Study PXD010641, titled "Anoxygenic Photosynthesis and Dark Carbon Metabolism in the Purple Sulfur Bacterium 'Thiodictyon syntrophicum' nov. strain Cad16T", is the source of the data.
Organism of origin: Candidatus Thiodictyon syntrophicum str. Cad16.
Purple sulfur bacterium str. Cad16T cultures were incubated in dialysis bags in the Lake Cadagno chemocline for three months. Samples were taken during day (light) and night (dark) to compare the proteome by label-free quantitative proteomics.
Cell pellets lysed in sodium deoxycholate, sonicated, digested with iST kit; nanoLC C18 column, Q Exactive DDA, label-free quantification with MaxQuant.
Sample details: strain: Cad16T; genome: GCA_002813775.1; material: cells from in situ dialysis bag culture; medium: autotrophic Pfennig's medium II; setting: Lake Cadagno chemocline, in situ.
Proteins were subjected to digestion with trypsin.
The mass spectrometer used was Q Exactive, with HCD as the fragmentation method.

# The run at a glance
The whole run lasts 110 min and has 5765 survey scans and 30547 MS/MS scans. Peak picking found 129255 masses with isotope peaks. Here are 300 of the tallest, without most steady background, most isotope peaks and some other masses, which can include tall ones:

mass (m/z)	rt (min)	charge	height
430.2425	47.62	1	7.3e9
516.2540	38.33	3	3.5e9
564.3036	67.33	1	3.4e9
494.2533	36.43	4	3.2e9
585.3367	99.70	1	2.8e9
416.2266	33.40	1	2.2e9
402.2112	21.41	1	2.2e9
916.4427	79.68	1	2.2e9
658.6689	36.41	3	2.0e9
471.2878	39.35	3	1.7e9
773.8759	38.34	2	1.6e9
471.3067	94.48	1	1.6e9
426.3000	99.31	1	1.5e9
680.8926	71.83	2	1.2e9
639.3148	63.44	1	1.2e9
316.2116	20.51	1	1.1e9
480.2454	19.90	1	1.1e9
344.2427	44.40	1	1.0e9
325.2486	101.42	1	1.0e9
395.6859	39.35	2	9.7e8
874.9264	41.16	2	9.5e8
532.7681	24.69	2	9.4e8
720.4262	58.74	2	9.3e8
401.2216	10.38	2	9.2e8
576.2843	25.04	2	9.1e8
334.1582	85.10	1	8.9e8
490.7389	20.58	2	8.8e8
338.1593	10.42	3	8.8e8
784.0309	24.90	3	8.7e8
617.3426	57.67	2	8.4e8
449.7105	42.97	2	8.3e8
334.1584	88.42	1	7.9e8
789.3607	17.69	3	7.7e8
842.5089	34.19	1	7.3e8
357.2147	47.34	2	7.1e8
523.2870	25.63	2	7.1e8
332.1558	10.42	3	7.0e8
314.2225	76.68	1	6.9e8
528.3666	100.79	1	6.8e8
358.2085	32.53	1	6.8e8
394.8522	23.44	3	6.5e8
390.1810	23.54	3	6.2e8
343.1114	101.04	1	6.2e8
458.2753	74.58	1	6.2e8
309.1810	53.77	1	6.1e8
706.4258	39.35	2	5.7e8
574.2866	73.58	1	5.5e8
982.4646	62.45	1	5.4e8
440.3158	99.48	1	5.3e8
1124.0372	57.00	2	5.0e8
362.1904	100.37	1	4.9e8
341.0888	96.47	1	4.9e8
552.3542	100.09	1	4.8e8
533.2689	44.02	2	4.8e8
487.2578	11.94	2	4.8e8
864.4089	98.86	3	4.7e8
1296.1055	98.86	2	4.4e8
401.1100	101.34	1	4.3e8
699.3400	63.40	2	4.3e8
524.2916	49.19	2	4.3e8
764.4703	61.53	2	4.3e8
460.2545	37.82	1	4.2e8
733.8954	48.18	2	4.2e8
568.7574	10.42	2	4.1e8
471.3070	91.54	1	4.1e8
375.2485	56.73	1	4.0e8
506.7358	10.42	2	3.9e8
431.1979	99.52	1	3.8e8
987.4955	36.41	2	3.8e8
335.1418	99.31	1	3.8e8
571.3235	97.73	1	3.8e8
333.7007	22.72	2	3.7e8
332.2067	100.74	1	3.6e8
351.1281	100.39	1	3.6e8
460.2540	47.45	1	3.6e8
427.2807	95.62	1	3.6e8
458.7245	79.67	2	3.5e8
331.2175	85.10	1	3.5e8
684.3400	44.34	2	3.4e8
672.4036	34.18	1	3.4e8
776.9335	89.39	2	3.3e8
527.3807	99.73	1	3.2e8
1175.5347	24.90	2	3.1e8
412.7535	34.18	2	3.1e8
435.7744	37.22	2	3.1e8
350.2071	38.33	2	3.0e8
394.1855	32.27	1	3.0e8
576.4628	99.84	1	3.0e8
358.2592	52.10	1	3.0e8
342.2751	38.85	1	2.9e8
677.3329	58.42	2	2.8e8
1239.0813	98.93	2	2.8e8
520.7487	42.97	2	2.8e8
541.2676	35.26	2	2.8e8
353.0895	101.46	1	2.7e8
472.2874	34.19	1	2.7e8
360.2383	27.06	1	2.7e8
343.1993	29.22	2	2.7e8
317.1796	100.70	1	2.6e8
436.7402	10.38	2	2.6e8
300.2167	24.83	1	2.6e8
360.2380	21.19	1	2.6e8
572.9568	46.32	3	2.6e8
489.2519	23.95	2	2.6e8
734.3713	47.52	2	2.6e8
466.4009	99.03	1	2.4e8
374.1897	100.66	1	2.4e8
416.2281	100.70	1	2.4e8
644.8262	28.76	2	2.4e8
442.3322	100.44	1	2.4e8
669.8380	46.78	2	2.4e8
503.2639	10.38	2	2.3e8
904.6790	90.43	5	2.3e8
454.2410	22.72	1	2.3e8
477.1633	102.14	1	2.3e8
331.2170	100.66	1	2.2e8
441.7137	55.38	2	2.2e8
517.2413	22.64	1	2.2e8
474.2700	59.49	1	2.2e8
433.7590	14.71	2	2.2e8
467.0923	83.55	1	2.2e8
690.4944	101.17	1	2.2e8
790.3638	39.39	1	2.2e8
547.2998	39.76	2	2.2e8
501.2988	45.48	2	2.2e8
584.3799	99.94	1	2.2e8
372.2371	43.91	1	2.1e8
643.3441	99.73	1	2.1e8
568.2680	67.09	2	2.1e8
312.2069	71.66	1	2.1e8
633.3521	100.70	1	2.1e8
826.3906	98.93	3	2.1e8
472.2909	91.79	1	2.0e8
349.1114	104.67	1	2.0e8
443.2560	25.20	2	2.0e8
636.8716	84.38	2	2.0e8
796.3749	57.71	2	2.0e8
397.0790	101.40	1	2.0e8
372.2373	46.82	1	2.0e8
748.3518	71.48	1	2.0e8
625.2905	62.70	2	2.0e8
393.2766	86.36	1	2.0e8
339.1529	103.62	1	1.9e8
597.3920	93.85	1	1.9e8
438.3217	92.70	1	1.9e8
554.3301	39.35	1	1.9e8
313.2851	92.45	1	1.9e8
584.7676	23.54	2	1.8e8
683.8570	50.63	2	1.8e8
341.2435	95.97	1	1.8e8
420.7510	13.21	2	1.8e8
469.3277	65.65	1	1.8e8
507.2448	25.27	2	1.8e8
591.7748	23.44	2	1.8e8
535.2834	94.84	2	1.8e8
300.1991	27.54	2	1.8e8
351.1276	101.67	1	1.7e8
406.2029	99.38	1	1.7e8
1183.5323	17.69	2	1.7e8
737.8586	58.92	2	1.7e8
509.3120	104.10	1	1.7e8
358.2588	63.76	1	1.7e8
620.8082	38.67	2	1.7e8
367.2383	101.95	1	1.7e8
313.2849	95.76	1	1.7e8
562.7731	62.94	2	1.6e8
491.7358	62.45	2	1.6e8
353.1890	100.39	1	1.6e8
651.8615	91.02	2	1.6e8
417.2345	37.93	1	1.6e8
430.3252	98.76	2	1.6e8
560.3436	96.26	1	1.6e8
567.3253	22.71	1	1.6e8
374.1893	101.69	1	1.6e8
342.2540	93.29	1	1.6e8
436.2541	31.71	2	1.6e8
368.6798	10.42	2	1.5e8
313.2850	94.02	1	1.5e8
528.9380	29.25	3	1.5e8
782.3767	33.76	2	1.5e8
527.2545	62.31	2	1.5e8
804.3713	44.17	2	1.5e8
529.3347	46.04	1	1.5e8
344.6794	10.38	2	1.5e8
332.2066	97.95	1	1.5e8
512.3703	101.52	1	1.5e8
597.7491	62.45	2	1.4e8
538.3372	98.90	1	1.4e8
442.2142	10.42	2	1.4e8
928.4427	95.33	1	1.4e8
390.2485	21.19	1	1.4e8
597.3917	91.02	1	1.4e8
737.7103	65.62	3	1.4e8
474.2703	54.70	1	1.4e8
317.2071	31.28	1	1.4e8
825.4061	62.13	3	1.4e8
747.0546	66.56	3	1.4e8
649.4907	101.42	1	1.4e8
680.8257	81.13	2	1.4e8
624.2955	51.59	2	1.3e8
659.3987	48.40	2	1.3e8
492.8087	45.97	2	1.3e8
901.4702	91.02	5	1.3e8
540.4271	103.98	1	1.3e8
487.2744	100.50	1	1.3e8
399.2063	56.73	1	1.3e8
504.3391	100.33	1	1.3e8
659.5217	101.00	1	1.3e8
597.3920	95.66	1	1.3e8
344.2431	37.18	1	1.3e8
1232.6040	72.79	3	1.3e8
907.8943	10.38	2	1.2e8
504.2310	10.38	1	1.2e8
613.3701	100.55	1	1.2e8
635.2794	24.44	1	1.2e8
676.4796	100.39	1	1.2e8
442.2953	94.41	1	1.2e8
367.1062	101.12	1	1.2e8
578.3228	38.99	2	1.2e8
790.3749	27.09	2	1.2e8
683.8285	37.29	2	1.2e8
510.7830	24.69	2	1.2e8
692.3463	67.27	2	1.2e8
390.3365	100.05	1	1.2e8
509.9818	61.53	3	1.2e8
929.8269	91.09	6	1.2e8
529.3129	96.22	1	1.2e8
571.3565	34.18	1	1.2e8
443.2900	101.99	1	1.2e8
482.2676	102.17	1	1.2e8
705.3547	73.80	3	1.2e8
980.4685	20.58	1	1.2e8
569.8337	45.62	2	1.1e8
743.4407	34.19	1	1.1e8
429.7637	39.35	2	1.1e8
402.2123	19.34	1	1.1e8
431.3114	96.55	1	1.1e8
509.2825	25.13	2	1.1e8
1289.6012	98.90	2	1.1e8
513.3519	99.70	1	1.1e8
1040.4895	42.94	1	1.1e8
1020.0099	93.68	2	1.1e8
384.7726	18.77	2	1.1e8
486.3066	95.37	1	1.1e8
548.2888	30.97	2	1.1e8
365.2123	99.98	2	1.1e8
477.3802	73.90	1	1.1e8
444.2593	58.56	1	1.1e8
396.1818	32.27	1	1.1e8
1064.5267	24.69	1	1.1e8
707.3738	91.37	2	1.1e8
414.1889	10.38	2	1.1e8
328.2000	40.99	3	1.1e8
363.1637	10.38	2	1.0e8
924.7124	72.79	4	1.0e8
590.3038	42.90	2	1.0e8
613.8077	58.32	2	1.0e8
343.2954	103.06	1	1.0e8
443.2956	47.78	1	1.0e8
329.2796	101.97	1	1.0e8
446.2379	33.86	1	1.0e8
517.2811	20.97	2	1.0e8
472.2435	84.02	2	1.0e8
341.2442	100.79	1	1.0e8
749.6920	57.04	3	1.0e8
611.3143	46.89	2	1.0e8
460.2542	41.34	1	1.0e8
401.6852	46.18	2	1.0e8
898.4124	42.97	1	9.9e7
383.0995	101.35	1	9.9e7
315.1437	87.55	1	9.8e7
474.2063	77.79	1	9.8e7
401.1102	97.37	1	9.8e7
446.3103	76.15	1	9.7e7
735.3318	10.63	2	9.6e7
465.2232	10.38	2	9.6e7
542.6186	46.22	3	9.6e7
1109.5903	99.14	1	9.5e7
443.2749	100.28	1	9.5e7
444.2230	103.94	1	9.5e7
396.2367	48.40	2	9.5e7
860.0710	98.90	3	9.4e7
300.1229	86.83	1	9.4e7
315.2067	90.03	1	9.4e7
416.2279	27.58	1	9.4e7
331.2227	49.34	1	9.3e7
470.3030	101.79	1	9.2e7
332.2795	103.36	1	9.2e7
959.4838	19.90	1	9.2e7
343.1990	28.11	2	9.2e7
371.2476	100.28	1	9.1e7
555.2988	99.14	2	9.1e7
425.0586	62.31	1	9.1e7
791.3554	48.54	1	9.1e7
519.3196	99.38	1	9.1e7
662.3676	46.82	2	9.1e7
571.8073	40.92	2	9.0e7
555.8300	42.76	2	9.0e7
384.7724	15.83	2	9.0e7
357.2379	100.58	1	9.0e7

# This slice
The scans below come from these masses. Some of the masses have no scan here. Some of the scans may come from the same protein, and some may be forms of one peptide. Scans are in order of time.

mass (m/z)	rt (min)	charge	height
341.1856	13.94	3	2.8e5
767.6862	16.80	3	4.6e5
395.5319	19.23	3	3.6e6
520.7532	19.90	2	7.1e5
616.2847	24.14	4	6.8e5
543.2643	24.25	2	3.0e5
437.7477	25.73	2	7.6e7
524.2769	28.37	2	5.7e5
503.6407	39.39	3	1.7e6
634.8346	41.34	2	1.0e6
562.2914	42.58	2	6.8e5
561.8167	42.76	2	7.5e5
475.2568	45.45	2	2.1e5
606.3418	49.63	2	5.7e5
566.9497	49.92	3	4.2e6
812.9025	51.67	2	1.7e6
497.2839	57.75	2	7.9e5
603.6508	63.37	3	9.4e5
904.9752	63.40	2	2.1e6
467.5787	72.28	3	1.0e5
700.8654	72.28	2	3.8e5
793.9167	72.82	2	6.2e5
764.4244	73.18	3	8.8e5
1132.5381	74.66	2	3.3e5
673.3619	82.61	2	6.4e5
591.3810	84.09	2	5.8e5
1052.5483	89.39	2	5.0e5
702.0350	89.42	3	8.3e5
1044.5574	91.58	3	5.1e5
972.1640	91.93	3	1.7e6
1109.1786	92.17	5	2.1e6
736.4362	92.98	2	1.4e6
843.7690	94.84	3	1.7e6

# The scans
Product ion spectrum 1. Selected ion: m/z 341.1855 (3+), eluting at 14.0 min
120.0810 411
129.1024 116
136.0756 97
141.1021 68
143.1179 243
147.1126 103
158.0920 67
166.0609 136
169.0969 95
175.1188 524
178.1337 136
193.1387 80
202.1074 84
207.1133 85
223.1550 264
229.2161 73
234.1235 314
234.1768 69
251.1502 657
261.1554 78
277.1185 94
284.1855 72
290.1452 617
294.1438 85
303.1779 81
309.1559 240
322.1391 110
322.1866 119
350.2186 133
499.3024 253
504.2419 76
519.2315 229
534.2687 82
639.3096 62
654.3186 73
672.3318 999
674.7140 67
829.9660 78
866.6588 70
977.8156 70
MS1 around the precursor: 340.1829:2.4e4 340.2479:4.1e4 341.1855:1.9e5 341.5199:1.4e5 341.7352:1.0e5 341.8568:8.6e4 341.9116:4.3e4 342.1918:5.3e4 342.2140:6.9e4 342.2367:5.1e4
Top candidate: VLHPAVDDR (leaning)
Fragment ions: y1-NH3 158.0920 | y1 175.1188 | y2 290.1452 | b3 350.2186 | y4 504.2419 | y6-H2O 654.3186 | y6 672.3318

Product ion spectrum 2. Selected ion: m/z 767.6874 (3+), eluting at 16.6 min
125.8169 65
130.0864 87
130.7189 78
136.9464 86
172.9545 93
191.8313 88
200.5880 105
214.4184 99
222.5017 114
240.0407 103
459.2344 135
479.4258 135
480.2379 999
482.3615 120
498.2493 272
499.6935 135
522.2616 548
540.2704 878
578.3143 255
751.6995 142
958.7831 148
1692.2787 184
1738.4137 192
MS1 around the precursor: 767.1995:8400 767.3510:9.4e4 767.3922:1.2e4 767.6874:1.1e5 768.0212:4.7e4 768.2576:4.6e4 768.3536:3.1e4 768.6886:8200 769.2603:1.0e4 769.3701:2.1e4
Top candidate: unidentified

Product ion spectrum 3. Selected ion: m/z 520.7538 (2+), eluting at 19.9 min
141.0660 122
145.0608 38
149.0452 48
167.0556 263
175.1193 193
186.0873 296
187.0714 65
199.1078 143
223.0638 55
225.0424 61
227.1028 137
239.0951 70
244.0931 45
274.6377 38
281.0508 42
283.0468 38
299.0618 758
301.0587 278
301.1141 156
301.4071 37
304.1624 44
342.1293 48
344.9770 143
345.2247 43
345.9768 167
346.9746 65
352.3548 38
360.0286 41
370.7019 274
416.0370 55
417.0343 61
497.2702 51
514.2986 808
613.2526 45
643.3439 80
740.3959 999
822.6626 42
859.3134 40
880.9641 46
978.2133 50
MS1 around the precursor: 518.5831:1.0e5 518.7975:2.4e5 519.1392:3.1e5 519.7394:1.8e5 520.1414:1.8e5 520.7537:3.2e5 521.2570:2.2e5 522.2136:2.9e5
Top candidate: GGADPEPIER (confident)
Fragment ions: y1 175.1193 | b3 186.0873 | internal-AD 187.0714 | internal-PE-CO 199.1078 | internal-PE 227.1028 | internal-GAD 244.0931 | b4 301.1141 | y2 304.1624 | internal-DPE 342.1293 | y6 2+ 370.7019 | y4-NH3 497.2702 | y4 514.2986 | y5 643.3439 | y6 740.3959

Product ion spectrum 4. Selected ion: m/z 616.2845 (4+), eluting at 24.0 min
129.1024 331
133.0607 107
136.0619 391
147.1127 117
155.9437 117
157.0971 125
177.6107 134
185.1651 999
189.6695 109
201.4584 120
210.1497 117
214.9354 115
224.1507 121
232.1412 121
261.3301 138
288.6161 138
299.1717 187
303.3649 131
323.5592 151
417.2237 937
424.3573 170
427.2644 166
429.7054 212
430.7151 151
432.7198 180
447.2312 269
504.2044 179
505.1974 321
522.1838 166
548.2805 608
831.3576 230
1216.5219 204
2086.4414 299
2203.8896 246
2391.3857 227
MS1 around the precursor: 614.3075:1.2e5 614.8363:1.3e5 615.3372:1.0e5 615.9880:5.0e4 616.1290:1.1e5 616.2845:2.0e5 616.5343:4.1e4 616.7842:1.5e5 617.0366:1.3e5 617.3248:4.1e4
Top candidate: no peptide assigned

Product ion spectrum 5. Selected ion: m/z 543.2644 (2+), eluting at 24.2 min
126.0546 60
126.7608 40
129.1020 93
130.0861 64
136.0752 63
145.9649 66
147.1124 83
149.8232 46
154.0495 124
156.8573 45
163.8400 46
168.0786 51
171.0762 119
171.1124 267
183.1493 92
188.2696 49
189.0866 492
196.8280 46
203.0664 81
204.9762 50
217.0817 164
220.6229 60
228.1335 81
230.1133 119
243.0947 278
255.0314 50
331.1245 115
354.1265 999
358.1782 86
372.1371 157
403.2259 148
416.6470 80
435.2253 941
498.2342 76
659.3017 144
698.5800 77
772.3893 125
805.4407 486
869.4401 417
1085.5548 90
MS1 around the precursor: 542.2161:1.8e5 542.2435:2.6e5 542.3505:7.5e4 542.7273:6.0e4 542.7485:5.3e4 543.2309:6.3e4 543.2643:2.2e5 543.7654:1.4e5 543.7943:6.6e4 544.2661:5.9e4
Top candidate: SEPLM[Oxidation]TTYK (leaning)
Fragment ions: y1-H2O 129.1020 | y1-NH3 130.0861 | imm. Y 136.0752 | y1 147.1124 | a2 189.0866 | b2 217.0817 | internal-PLM[Oxidation] 358.1782 | y7-CH4SO 2+ 403.2259 | y7 2+ 435.2253 | y5 659.3017 | y6 772.3893 | y7-CH4SO 805.4407 | y7 869.4401

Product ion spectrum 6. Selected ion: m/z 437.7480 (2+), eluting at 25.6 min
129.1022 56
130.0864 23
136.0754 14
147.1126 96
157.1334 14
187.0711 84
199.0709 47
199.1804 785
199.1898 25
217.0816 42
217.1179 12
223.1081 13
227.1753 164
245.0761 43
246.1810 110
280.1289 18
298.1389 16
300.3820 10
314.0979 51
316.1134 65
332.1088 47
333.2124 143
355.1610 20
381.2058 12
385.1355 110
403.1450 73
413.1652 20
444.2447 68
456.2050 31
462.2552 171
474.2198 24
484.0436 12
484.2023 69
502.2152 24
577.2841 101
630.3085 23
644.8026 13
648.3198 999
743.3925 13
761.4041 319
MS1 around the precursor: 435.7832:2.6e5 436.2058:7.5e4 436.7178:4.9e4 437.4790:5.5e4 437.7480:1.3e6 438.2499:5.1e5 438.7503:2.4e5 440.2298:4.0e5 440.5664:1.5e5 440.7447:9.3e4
Top candidate: LIAETEAK (leaning)
Fragment ions: y1-H2O 129.1022 | y1-NH3 130.0864 | y1 147.1126 | a2 199.1804 | b2 227.1753 | y7 2+ 381.2058 | y5 577.2841 | y6-H2O 630.3085 | y6 648.3198 | y7-H2O 743.3925 | y7 761.4041

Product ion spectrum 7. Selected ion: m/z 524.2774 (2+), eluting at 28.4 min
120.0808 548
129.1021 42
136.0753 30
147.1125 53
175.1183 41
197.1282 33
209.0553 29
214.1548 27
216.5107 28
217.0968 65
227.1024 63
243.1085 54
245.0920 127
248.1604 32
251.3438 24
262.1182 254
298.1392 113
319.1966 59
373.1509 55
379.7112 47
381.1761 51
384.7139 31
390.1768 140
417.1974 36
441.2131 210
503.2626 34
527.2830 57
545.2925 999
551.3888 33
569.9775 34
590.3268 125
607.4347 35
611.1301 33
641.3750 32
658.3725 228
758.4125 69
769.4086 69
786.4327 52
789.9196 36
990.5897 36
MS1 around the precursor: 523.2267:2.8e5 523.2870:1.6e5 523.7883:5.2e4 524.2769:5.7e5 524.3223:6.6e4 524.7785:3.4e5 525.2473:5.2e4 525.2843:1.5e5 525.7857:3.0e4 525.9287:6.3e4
Top candidate: FNQIPEATK (confident)
Fragment ions: imm. F 120.0808 | y1-H2O 129.1021 | y1 147.1125 | internal-PE 227.1024 | internal-NQ 243.1085 | b2-NH3 245.0920 | y2 248.1604 | b2 262.1182 | internal-PEA 298.1392 | y3 319.1966 | b3-NH3 373.1509 | y7-H2O 2+ 384.7139 | b3 390.1768 | b4 503.2626 | y5-H2O 527.2830 | y5 545.2925 | y6 658.3725 | y7-NH3 769.4086 | y7 786.4327

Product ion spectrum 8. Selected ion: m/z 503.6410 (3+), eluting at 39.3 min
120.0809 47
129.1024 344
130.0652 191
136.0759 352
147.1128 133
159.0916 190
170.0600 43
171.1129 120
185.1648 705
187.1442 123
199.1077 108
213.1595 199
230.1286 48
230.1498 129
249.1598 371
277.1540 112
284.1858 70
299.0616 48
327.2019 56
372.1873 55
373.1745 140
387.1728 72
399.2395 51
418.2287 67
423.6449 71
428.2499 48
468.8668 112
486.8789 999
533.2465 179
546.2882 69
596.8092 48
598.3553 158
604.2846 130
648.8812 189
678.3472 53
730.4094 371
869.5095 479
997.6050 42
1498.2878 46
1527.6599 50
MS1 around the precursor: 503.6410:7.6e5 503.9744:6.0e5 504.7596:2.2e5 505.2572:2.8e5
Top candidate: VITPTKPEQAALLK (fairly confident)
Fragment ions: y1-H2O 129.1024 | y1 147.1128 | a2 185.1648 | y3 2+ 187.1442 | b2 213.1595 | internal-PTK 327.2019 | y11 3+ 399.2395 | internal-TPTK 428.2499 | y11 2+ 598.3553 | y12 2+ 648.8812 | y8 869.5095 | y9 997.6050

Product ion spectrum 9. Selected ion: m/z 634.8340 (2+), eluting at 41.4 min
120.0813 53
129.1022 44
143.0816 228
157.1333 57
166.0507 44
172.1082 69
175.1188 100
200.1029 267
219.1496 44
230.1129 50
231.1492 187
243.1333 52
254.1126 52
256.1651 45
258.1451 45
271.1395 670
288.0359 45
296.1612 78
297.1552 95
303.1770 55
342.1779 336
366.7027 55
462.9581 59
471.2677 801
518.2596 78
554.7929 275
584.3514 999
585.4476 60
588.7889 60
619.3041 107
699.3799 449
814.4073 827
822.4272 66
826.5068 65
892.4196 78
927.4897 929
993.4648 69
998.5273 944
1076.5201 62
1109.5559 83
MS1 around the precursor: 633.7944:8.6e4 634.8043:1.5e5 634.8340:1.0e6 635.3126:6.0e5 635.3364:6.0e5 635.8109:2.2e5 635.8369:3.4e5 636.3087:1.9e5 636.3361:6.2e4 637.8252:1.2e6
Top candidate: AAQALDDLPAGAR (confident)
Fragment ions: b2 143.0816 | internal-AQ-CO 172.1082 | y1 175.1188 | internal-AQ 200.1029 | b3-NH3 254.1126 | b3 271.1395 | internal-PAGA 297.1552 | y3 303.1770 | b4 342.1779 | y5 471.2677 | y11-H2O 2+ 554.7929 | y6 584.3514 | y7 699.3799 | y8 814.4073 | y9 927.4897 | y10 998.5273 | y11-NH3 1109.5559

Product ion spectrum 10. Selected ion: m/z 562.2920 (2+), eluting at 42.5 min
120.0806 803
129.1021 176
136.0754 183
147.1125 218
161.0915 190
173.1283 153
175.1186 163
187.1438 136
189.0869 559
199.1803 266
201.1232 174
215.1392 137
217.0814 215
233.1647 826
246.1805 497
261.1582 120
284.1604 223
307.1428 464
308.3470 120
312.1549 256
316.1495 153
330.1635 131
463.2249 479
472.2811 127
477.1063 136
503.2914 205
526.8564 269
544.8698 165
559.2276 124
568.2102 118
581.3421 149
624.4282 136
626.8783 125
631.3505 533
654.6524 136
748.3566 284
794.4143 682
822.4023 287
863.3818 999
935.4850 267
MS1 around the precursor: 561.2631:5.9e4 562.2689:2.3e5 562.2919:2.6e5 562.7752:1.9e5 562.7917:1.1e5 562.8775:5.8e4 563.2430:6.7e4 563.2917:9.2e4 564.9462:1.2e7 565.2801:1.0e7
Top candidate: DTLYQISQR (fairly confident)
Fragment ions: imm. Y 136.0754 | y1 175.1186 | a2 189.0869 | b2 217.0814 | b3-H2O 312.1549 | b3 330.1635 | y4 503.2914 | y5 631.3505 | y6 794.4143

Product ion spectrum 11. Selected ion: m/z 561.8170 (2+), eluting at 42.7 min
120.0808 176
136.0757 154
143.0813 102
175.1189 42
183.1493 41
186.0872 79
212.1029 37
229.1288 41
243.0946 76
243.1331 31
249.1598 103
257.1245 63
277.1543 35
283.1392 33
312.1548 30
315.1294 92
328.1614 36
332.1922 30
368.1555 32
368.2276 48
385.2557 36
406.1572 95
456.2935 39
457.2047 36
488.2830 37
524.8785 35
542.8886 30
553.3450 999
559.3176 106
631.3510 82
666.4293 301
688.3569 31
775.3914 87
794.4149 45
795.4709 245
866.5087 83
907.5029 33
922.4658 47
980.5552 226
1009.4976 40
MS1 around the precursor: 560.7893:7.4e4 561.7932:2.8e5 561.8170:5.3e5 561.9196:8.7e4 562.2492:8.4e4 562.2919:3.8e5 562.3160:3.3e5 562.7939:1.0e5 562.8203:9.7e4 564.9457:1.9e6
Top candidate: AAGGAELPAPIR (confident)
Fragment ions: b2 143.0813 | y1 175.1189 | internal-AGG 186.0872 | a4 229.1288 | internal-EL 243.1331 | b4 257.1245 | internal-GGAE 315.1294 | b5 328.1614 | y3-NH3 368.2276 | y3 385.2557 | y4 456.2935 | b6 457.2047 | y5 553.3450 | y6 666.4293 | y7 795.4709 | y8 866.5087 | y10 980.5552

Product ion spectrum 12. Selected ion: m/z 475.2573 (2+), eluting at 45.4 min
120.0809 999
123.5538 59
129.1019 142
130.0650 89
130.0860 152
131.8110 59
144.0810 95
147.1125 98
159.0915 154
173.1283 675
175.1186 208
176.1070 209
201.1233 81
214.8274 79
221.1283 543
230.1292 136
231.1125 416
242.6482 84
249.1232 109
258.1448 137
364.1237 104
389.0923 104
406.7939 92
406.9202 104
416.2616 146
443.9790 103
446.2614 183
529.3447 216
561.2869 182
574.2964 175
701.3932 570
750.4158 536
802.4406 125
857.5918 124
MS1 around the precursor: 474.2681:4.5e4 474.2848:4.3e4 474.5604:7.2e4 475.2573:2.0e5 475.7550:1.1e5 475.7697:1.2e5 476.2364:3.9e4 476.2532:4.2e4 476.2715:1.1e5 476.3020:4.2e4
Top candidate: FTGDLGLAR (fairly confident)
Fragment ions: imm. F 120.0809 | y1 175.1186 | a2 221.1283 | b2-H2O 231.1125 | b2 249.1232 | y4 416.2616 | y5 529.3447 | y7 701.3932 | y8 802.4406

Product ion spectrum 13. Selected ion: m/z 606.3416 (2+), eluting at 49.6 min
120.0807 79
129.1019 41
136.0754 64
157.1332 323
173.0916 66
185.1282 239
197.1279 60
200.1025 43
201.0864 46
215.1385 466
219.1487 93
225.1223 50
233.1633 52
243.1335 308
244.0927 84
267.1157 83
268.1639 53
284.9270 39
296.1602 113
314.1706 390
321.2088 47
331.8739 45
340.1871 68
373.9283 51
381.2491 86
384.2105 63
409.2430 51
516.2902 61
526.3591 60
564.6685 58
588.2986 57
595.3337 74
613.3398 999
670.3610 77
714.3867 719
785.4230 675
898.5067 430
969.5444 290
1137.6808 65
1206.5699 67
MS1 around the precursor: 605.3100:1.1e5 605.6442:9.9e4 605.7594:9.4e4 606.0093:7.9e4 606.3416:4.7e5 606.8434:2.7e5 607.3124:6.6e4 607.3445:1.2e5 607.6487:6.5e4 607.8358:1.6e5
Top candidate: ELALATPGAGVGR (confident)
Fragment ions: internal-LA-CO 157.1332 | internal-AT 173.0916 | internal-LA 185.1282 | a2 215.1385 | b2-H2O 225.1223 | b2 243.1335 | b3-H2O 296.1602 | b3 314.1706 | y9-H2O 2+ 384.2105 | b4-H2O 409.2430 | y6 516.2902 | y7 613.3398 | y8 714.3867 | y9 785.4230 | y10 898.5067 | y11 969.5444

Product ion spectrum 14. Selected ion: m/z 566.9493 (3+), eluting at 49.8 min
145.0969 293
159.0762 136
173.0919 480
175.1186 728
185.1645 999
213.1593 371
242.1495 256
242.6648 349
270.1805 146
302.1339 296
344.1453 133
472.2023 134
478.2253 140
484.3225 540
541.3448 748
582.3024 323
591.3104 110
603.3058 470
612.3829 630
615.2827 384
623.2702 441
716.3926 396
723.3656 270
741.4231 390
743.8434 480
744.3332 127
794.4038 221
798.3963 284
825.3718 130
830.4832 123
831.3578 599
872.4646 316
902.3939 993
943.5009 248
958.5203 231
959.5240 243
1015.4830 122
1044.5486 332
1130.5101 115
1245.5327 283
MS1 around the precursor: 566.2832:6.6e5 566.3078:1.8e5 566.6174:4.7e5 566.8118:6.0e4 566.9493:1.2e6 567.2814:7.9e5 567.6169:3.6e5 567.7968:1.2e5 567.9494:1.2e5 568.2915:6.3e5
Top candidate: VLGALDDIASEHSTDR (confident)
Fragment ions: internal-AS 159.0762 | y1 175.1186 | a2 185.1645 | b2 213.1593 | internal-LGA 242.1495 | b3 270.1805 | internal-LDD 344.1453 | y4 478.2253 | y5 615.2827 | y11 2+ 623.2702 | y14 2+ 743.8434 | y6 744.3332 | y7 831.3578 | y8 902.3939 | y9 1015.4830 | y10 1130.5101 | y11 1245.5327

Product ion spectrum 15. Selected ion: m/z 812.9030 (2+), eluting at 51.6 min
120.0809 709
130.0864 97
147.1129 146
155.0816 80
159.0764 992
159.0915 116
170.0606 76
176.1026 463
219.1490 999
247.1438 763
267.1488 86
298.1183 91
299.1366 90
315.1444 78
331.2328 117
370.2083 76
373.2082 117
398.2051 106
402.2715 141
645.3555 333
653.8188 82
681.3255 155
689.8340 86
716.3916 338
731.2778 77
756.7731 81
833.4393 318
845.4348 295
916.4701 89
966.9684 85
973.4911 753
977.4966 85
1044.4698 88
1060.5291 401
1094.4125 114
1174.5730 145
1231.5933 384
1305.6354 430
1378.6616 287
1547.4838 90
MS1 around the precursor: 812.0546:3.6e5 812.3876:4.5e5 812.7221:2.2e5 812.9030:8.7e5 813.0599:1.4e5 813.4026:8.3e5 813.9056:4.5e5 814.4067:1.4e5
Top candidate: VFFGNSGAEANEAAIK (confident)
Fragment ions: imm. F 120.0809 | y1-NH3 130.0864 | y1 147.1129 | a2 219.1490 | b2 247.1438 | y3 331.2328 | y4 402.2715 | y6 645.3555 | y14-NH3 2+ 681.3255 | y14 2+ 689.8340 | y7 716.3916 | y8 845.4348 | y9 916.4701 | y10 973.4911 | y11 1060.5291 | y12 1174.5730 | y13 1231.5933 | y14 1378.6616

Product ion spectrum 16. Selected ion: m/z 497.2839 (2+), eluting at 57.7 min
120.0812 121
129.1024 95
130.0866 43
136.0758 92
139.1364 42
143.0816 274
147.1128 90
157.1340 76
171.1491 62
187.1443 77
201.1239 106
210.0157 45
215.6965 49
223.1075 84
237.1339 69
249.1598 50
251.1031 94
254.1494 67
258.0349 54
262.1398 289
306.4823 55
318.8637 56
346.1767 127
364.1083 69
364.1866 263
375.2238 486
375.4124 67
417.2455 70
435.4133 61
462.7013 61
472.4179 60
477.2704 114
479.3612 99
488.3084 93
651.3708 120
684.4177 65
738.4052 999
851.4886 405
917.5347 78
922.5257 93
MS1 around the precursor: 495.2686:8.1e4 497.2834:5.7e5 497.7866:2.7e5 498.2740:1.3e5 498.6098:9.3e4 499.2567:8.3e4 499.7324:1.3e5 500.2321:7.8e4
Top candidate: AALSYLLDK (confident)
Fragment ions: y1-H2O 129.1024 | y1-NH3 130.0866 | imm. Y 136.0758 | b2 143.0816 | y1 147.1128 | internal-LS 201.1239 | internal-SY-CO 223.1075 | internal-SY 251.1031 | y2 262.1398 | internal-LSY-H2O 346.1767 | internal-LSY 364.1866 | y3 375.2238 | y7-H2O 2+ 417.2455 | internal-LSYL 477.2704 | y4 488.3084 | y5 651.3708 | y6 738.4052 | y7 851.4886 | y8 922.5257

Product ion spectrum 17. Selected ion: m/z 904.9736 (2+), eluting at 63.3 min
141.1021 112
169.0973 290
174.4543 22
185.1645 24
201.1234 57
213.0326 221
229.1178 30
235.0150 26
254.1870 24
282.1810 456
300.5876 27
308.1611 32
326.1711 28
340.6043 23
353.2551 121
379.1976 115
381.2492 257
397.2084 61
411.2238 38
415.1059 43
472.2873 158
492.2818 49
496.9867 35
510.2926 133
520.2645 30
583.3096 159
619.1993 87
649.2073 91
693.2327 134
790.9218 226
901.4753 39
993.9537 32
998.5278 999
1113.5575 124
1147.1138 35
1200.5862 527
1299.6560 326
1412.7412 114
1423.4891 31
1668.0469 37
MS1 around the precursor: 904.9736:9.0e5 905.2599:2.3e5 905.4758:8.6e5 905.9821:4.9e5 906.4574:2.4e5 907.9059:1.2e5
Top candidate: EVPALVSDPATQEPLRS (confident)
Fragment ions: internal-PA-CO 141.1021 | internal-PA 169.0973 | a2 201.1234 | b2 229.1178 | internal-PAL 282.1810 | b3-H2O 308.1611 | b3 326.1711 | b4-H2O 379.1976 | internal-VPAL 381.2492 | b4 397.2084 | y4 472.2873 | b5-H2O 492.2818 | b5 510.2926 | internal-PALVSD 583.3096 | y15 2+ 790.9218 | y8 901.4753 | y9 998.5278 | y10 1113.5575 | y11 1200.5862 | y12 1299.6560 | y13 1412.7412

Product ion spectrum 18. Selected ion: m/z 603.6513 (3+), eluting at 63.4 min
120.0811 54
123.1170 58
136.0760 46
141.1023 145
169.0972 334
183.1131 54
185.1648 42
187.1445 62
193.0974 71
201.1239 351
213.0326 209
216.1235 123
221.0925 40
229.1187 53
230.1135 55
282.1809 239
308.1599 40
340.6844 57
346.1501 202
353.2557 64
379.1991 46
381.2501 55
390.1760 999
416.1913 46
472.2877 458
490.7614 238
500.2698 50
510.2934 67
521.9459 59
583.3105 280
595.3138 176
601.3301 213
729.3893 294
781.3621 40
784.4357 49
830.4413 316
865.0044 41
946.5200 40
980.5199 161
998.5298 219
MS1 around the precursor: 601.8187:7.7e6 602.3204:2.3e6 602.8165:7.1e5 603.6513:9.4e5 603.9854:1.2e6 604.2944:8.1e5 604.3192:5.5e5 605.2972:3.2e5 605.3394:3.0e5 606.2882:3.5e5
Same neutral mass as scan 17, in a different charge state and at about the same time. Shared peaks include that scan's b2, b5, y4 and y9.
Top candidate: EVPALVSDPATQEPLRS (fairly confident)
Fragment ions: internal-PA-CO 141.1023 | internal-PA 169.0972 | a2 201.1239 | b2 229.1187 | internal-TQ 230.1135 | internal-PAL 282.1809 | b3-H2O 308.1599 | b4-H2O 379.1991 | internal-VPAL 381.2501 | y4 472.2877 | y9-H2O 2+ 490.7614 | b5 510.2934 | internal-PALVSD 583.3105 | y5 601.3301 | y6 729.3893 | y7 830.4413 | y9-H2O 980.5199 | y9 998.5298

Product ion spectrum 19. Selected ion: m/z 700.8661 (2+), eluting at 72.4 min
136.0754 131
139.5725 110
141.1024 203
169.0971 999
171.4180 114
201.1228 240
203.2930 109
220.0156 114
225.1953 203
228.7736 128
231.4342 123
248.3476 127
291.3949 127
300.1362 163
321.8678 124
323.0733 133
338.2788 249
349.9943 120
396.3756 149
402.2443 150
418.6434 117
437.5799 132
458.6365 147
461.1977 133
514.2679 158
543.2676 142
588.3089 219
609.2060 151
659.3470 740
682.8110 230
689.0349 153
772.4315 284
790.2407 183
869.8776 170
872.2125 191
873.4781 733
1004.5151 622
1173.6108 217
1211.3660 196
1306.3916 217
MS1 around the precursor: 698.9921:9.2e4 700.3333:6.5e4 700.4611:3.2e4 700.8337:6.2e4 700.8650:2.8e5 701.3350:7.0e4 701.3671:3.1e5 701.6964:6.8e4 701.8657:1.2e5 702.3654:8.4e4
Top candidate: DLPAMTLAADQVR (confident)
Fragment ions: a2 201.1228 | internal-PAM 300.1362 | y3 402.2443 | internal-PAMTL 514.2679 | y5 588.3089 | y6 659.3470 | y7 772.4315 | y8 873.4781 | y9 1004.5151

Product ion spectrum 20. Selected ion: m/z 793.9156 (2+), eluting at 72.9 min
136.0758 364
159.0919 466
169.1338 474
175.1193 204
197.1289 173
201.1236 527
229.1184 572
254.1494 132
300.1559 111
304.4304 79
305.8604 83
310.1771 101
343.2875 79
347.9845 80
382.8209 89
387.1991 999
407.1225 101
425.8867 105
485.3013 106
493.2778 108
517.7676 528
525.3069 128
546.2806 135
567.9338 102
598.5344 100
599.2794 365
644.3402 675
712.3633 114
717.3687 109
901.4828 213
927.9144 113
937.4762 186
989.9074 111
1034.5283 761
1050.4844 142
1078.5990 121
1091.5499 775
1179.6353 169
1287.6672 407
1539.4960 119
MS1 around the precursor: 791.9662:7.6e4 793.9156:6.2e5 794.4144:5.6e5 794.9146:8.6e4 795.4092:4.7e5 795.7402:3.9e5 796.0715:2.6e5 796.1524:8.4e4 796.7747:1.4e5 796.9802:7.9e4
Top candidate: DLAPVGPPQLPDPDR (confident)
Fragment ions: internal-PV-CO 169.1338 | y1 175.1193 | internal-PV 197.1289 | a2 201.1236 | b2 229.1184 | internal-PVG 254.1494 | b3 300.1559 | y3 387.1991 | y9 2+ 517.7676 | y10 2+ 546.2806 | y5 599.2794 | y12 2+ 644.3402 | y6 712.3633 | y8 937.4762 | y9 1034.5283 | y10 1091.5499 | y12 1287.6672

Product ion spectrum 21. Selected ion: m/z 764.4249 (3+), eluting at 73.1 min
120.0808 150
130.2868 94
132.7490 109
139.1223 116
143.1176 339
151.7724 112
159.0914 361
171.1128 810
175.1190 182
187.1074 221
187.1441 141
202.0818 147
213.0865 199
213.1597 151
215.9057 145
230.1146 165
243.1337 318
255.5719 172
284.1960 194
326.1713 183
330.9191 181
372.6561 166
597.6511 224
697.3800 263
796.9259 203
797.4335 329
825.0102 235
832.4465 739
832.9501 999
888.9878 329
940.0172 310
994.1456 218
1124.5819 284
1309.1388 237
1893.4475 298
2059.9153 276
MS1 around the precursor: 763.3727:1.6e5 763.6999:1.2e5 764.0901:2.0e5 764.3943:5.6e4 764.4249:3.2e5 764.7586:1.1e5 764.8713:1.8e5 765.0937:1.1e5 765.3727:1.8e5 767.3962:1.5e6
Top candidate: AVLETIAAQGLVEHAATQGAALR at M+1 (fairly confident)
Fragment ions: a2 143.1176 | b2 171.1128 | y1 175.1190 | b3 284.1960 | y14 2+ 697.3800 | y16 2+ 796.9259 | y16 2+ M+1 797.4335 | y17 2+ 832.4465 | y17 2+ M+1 832.9501 | y18 2+ 888.9878 | y11 1124.5819

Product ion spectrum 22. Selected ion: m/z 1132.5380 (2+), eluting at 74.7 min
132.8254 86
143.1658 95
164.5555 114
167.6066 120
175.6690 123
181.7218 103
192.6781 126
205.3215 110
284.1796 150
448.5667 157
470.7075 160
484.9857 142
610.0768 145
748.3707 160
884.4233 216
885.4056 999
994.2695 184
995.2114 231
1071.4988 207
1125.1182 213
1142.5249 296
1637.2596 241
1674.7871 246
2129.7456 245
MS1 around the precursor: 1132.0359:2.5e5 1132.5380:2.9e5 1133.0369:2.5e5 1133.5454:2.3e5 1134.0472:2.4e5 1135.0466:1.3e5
Top candidate: no confident match

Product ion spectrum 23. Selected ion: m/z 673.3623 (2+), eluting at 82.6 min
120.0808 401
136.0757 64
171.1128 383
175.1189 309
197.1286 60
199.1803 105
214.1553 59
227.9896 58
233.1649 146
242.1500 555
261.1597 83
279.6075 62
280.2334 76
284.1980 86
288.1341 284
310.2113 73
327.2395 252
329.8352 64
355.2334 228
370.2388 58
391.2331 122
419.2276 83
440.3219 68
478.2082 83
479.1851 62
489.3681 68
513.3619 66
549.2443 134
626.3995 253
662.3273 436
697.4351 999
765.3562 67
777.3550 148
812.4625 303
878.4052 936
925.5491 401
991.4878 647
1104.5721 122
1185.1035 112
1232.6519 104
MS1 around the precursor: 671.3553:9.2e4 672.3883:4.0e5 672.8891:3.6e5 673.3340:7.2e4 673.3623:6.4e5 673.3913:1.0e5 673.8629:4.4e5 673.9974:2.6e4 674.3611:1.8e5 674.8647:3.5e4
Top candidate: LGALLTDLAGMDR (confident)
Fragment ions: b2 171.1128 | y1 175.1189 | a3 214.1553 | b3 242.1500 | a4 327.2395 | b4 355.2334 | y4 478.2082 | y5 549.2443 | y6 662.3273 | y7 777.3550 | y8 878.4052 | y9 991.4878 | y10 1104.5721

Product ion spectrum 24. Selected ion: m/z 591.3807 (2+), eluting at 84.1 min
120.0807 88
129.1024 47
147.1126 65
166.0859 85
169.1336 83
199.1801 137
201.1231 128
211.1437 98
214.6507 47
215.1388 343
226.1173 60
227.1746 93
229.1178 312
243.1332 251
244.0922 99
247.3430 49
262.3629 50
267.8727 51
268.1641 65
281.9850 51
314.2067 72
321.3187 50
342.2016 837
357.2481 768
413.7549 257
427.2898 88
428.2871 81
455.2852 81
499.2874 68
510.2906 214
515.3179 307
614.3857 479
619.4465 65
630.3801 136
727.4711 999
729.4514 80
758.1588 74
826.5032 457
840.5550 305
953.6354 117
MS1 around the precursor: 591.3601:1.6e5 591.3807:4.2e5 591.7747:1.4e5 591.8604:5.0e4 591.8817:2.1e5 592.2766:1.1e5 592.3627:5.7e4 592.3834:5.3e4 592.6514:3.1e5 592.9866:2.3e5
Top candidate: IDLILVSAPLK (confident)
Fragment ions: y1-H2O 129.1024 | y1 147.1126 | internal-LI-CO 199.1801 | a2 201.1231 | internal-PL 211.1437 | internal-LI 227.1746 | b2 229.1178 | a3 314.2067 | b3 342.2016 | y3 357.2481 | a4 427.2898 | y4 428.2871 | b4 455.2852 | y5 515.3179 | y6 614.3857 | y7 727.4711 | y8 840.5550 | y9 953.6354

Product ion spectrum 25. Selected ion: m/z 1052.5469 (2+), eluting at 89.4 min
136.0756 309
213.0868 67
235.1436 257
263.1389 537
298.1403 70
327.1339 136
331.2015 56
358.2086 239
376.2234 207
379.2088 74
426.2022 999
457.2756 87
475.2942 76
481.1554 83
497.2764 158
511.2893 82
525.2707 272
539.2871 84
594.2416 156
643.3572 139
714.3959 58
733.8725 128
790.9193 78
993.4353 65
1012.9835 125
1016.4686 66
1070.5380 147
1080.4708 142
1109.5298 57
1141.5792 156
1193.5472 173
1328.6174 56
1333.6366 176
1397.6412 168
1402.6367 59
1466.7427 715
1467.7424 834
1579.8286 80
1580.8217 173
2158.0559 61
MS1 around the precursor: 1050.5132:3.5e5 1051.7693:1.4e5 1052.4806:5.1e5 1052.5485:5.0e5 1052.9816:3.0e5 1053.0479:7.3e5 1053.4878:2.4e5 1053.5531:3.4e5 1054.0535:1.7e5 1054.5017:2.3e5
Top candidate: VYYVLPDLANNQAWVGGPK (confident)
Fragment ions: imm. Y 136.0756 | internal-PD 213.0868 | a2 235.1436 | b2 263.1389 | internal-YY 327.1339 | y4 358.2086 | internal-YVL 376.2234 | b3 426.2022 | y5 457.2756 | a4 497.2764 | b4 525.2707 | internal-YYVL 539.2871 | y6 643.3572 | y7 714.3959 | y14 2+ 733.8725 | y10 1070.5380 | y11 1141.5792 | y14 1466.7427 | y14 M+1 1467.7424 | y15 1579.8286

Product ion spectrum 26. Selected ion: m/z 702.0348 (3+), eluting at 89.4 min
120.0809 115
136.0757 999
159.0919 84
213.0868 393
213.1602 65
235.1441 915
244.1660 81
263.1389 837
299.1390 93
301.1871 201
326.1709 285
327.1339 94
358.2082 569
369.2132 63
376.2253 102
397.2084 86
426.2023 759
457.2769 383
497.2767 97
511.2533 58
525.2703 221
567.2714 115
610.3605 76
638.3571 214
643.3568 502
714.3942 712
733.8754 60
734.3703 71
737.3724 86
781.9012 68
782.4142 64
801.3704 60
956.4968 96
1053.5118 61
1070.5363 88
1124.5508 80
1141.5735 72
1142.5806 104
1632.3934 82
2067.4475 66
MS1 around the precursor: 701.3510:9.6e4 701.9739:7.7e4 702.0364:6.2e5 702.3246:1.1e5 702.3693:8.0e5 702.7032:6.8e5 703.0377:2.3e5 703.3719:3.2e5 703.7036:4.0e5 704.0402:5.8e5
The same neutral mass as scan 25, in a different charge state and at about the same time. The peaks in common include scan 25's b4, y4, y5, y6, y7, y10, y11 and y14 2+.
Top candidate: VYYVLPDLANNQAWVGGPK (confident)
Fragment ions: imm. Y 136.0757 | imm. W 159.0919 | internal-PD 213.0868 | internal-VL 213.1602 | a2 235.1441 | y2 244.1660 | b2 263.1389 | internal-YY-CO 299.1390 | y3 301.1871 | internal-LPD 326.1709 | internal-YY 327.1339 | y4 358.2082 | internal-YVL 376.2253 | internal-PDLA 397.2084 | b3 426.2023 | y5 457.2769 | a4 497.2767 | internal-PDLAN 511.2533 | b4 525.2703 | a5 610.3605 | b5 638.3571 | y6 643.3568 | y7 714.3942 | y14 2+ 733.8754 | y14 2+ M+1 734.3703 | y15-NH3 2+ 781.9012 | y9 956.4968 | y10-NH3 1053.5118 | y10 1070.5363 | y11-NH3 1124.5508 | y11 1141.5735

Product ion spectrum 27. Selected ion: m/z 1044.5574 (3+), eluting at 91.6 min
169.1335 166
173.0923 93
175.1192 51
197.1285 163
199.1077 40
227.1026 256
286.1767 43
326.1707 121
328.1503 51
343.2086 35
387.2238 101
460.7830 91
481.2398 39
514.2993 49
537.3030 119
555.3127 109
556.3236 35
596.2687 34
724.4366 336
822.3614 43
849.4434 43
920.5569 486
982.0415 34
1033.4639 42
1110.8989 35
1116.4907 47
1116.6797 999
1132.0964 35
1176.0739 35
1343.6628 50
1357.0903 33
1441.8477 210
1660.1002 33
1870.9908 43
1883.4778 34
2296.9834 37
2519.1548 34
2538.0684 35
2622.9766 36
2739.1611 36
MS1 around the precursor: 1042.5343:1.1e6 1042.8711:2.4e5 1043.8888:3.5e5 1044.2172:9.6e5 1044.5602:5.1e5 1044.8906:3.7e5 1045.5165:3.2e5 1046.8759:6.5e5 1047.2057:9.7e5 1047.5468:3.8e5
Top candidate: TALTPAPGGTPEGPGGPETPEVPVPVPLPIER at M+2 (fairly confident)
Fragment ions: internal-VP-CO 169.1335 | b2 173.0923 | y1 175.1192 | internal-VP 197.1285 | internal-TP 199.1077 | internal-PE 227.1026 | b3 286.1767 | internal-PEV 326.1707 | internal-TPE 328.1503 | b4 387.2238 | y8 2+ 460.7830 | internal-PAPGGT 481.2398 | y4 514.2993 | b6-H2O 537.3030 | b6 555.3127 | y6 724.4366 | b10-H2O 849.4434 | y8 920.5569 | y10 1116.6797 | y22 2+ 1132.0964 | b16-H2O 1343.6628 | y13 1441.8477

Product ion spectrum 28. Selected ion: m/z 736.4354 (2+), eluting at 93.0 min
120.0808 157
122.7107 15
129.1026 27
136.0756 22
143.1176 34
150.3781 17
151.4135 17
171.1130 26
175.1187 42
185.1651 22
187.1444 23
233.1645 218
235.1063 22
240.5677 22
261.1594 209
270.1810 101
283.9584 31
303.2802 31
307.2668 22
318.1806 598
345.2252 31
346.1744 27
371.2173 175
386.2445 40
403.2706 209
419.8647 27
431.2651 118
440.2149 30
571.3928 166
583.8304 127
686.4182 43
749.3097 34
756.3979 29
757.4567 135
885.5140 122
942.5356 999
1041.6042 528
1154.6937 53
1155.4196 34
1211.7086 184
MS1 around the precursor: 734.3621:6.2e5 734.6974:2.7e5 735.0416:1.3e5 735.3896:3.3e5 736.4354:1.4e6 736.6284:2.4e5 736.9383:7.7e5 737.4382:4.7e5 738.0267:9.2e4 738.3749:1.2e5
Top candidate: LFGLVGQADLLGLR (confident)
Fragment ions: imm. F 120.0808 | internal-GL-CO 143.1176 | internal-GL 171.1130 | y1 175.1187 | a2 233.1645 | b2 261.1594 | internal-GLV 270.1810 | b3 318.1806 | y3 345.2252 | a4 403.2706 | b4 431.2651 | y5 571.3928 | y6 686.4182 | y7 757.4567 | y8 885.5140 | y9 942.5356 | y10 1041.6042 | y11 1154.6937 | y12 1211.7086

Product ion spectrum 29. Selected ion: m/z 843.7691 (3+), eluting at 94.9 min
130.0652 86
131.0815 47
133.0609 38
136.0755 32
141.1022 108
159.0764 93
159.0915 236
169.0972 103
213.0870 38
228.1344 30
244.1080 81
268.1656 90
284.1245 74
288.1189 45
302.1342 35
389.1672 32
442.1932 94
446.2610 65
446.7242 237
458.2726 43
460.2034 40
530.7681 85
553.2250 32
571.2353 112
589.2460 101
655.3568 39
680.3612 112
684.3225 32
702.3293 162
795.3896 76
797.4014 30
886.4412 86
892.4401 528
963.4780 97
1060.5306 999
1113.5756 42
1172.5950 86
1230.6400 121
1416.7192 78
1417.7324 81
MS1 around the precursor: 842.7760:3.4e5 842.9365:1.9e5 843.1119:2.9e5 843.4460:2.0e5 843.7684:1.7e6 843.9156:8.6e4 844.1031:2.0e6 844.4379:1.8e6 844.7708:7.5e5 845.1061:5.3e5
Top candidate: SAETAEIIAQVWGLPAPDAYEGLK (confident)
Fragment ions: a2 131.0815 | imm. Y 136.0755 | internal-PA-CO 141.1022 | b2 159.0764 | imm. W 159.0915 | internal-PA 169.0972 | internal-PD 213.0870 | internal-QV 228.1344 | internal-WG 244.1080 | internal-GLP 268.1656 | internal-APD 284.1245 | b3 288.1189 | internal-AET 302.1342 | b4 389.1672 | b5-H2O 442.1932 | y4 446.2610 | y8 2+ 446.7242 | b5 460.2034 | y10 2+ 530.7681 | b6-H2O 571.2353 | b6 589.2460 | y6 680.3612 | b7-H2O 684.3225 | b7 702.3293 | y7 795.3896 | b8-H2O 797.4014 | y8 892.4401 | y9 963.4780 | y10 1060.5306 | b11 1113.5756 | y12 1230.6400 | y13 1416.7192 | y13 M+1 1417.7324

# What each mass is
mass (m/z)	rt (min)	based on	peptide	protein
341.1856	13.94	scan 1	VLHPAVDDR (uncertain)	Exodeoxyribonuclease III (A0A2K8UCU2), if the peptide is right
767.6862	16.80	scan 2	not assigned	-
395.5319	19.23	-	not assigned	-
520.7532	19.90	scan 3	GGADPEPIER	Putative baseplate assembly protein (A0A2K8U9C3)
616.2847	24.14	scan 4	not assigned	-
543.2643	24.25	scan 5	SEPLM[Oxidation]TTYK (uncertain)	argD, if the peptide is right
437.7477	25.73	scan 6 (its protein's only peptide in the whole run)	LIAETEAK (uncertain)	DEAD/DEAH box helicase (A0A2K8U5K4), if the peptide is right (rests on one peptide)
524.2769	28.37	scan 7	FNQIPEATK	Putative baseplate assembly protein (A0A2K8U9C3)
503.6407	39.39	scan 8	VITPTKPEQAALLK	Lipoprotein (A0A2K8U7G6)
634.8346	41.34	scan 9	AAQALDDLPAGAR	Putative baseplate assembly protein (A0A2K8U9C3)
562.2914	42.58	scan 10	DTLYQISQR	Signal transduction protein (A0A2K8UC06)
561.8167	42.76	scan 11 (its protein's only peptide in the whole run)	AAGGAELPAPIR	coq7 (rests on one peptide)
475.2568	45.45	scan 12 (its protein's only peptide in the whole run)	FTGDLGLAR	F5/8 type C domain-containing protein (A0A2K8U6K1) (rests on one peptide)
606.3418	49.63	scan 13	ELALATPGAGVGR	Putative baseplate assembly protein (A0A2K8U9C3)
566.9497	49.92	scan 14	VLGALDDIASEHSTDR	Histidine phosphatase family protein (A0A2K8U5F2)
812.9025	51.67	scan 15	VFFGNSGAEANEAAIK	argD
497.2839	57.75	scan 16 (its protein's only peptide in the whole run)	AALSYLLDK	DUF29 domain-containing protein (A0A2K8UE09) (rests on one peptide)
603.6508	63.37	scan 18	EVPALVSDPATQEPLRS	Gas vesicle protein GvpG (A0A2K8U957)
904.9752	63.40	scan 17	EVPALVSDPATQEPLRS	Gas vesicle protein GvpG (A0A2K8U957)
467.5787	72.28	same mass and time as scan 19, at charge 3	DLPAMTLAADQVR	Signal transduction protein (A0A2K8UC06)
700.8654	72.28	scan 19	DLPAMTLAADQVR	Signal transduction protein (A0A2K8UC06)
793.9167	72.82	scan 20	DLAPVGPPQLPDPDR	Putative baseplate assembly protein (A0A2K8U9C3)
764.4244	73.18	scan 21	AVLETIAAQGLVEHAATQGAALR at M+1	argD
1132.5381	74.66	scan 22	not assigned	-
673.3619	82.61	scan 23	LGALLTDLAGMDR	argD
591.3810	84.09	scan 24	IDLILVSAPLK	Exodeoxyribonuclease III (A0A2K8UCU2)
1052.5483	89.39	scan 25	VYYVLPDLANNQAWVGGPK	Lipoprotein (A0A2K8U7G6)
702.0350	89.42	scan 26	VYYVLPDLANNQAWVGGPK	Lipoprotein (A0A2K8U7G6)
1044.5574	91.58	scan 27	TALTPAPGGTPEGPGGPETPEVPVPVPLPIER at M+2	Putative baseplate assembly protein (A0A2K8U9C3)
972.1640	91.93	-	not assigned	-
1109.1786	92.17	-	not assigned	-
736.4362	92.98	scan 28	LFGLVGQADLLGLR	Signal transduction protein (A0A2K8UC06)
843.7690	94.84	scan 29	SAETAEIIAQVWGLPAPDAYEGLK	Histidine phosphatase family protein (A0A2K8U5F2)

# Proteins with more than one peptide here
- Scans 3, 7, 9, 13, 20 and 27: 6 peptides of Putative baseplate assembly protein (THSYN_15375, A0A2K8U9C3, Candidatus Thiodictyon). These scans cover residues 58-66, 151-163, 284-298, 470-479, 502-514 and 698-729 of its 732 residues.
- Scans 8, 25 and 26: 2 peptides of Lipoprotein (THSYN_11315, A0A2K8U7G6, Candidatus Thiodictyon). These scans cover residues 41-54 and 70-88 of its 136 residues.
- Scans 10, 19 and 28: 3 peptides of Signal transduction protein (THSYN_20750, A0A2K8UC06, Candidatus Thiodictyon). These scans cover residues 52-60, 140-153 and 169-181 of its 498 residues.
- Scans 14 and 29: 2 peptides of Histidine phosphatase family protein (THSYN_07495, A0A2K8U5F2, Candidatus Thiodictyon). These scans cover residues 59-82 and 130-145 of its 201 residues.
- Scans 15, 21 and 23: 3 peptides of Acetylornithine aminotransferase (argD, A0A2K8U4U6, Candidatus Thiodictyon). These scans cover residues 77-105 and 286-308 of its 392 residues. Scan 5 may belong here too.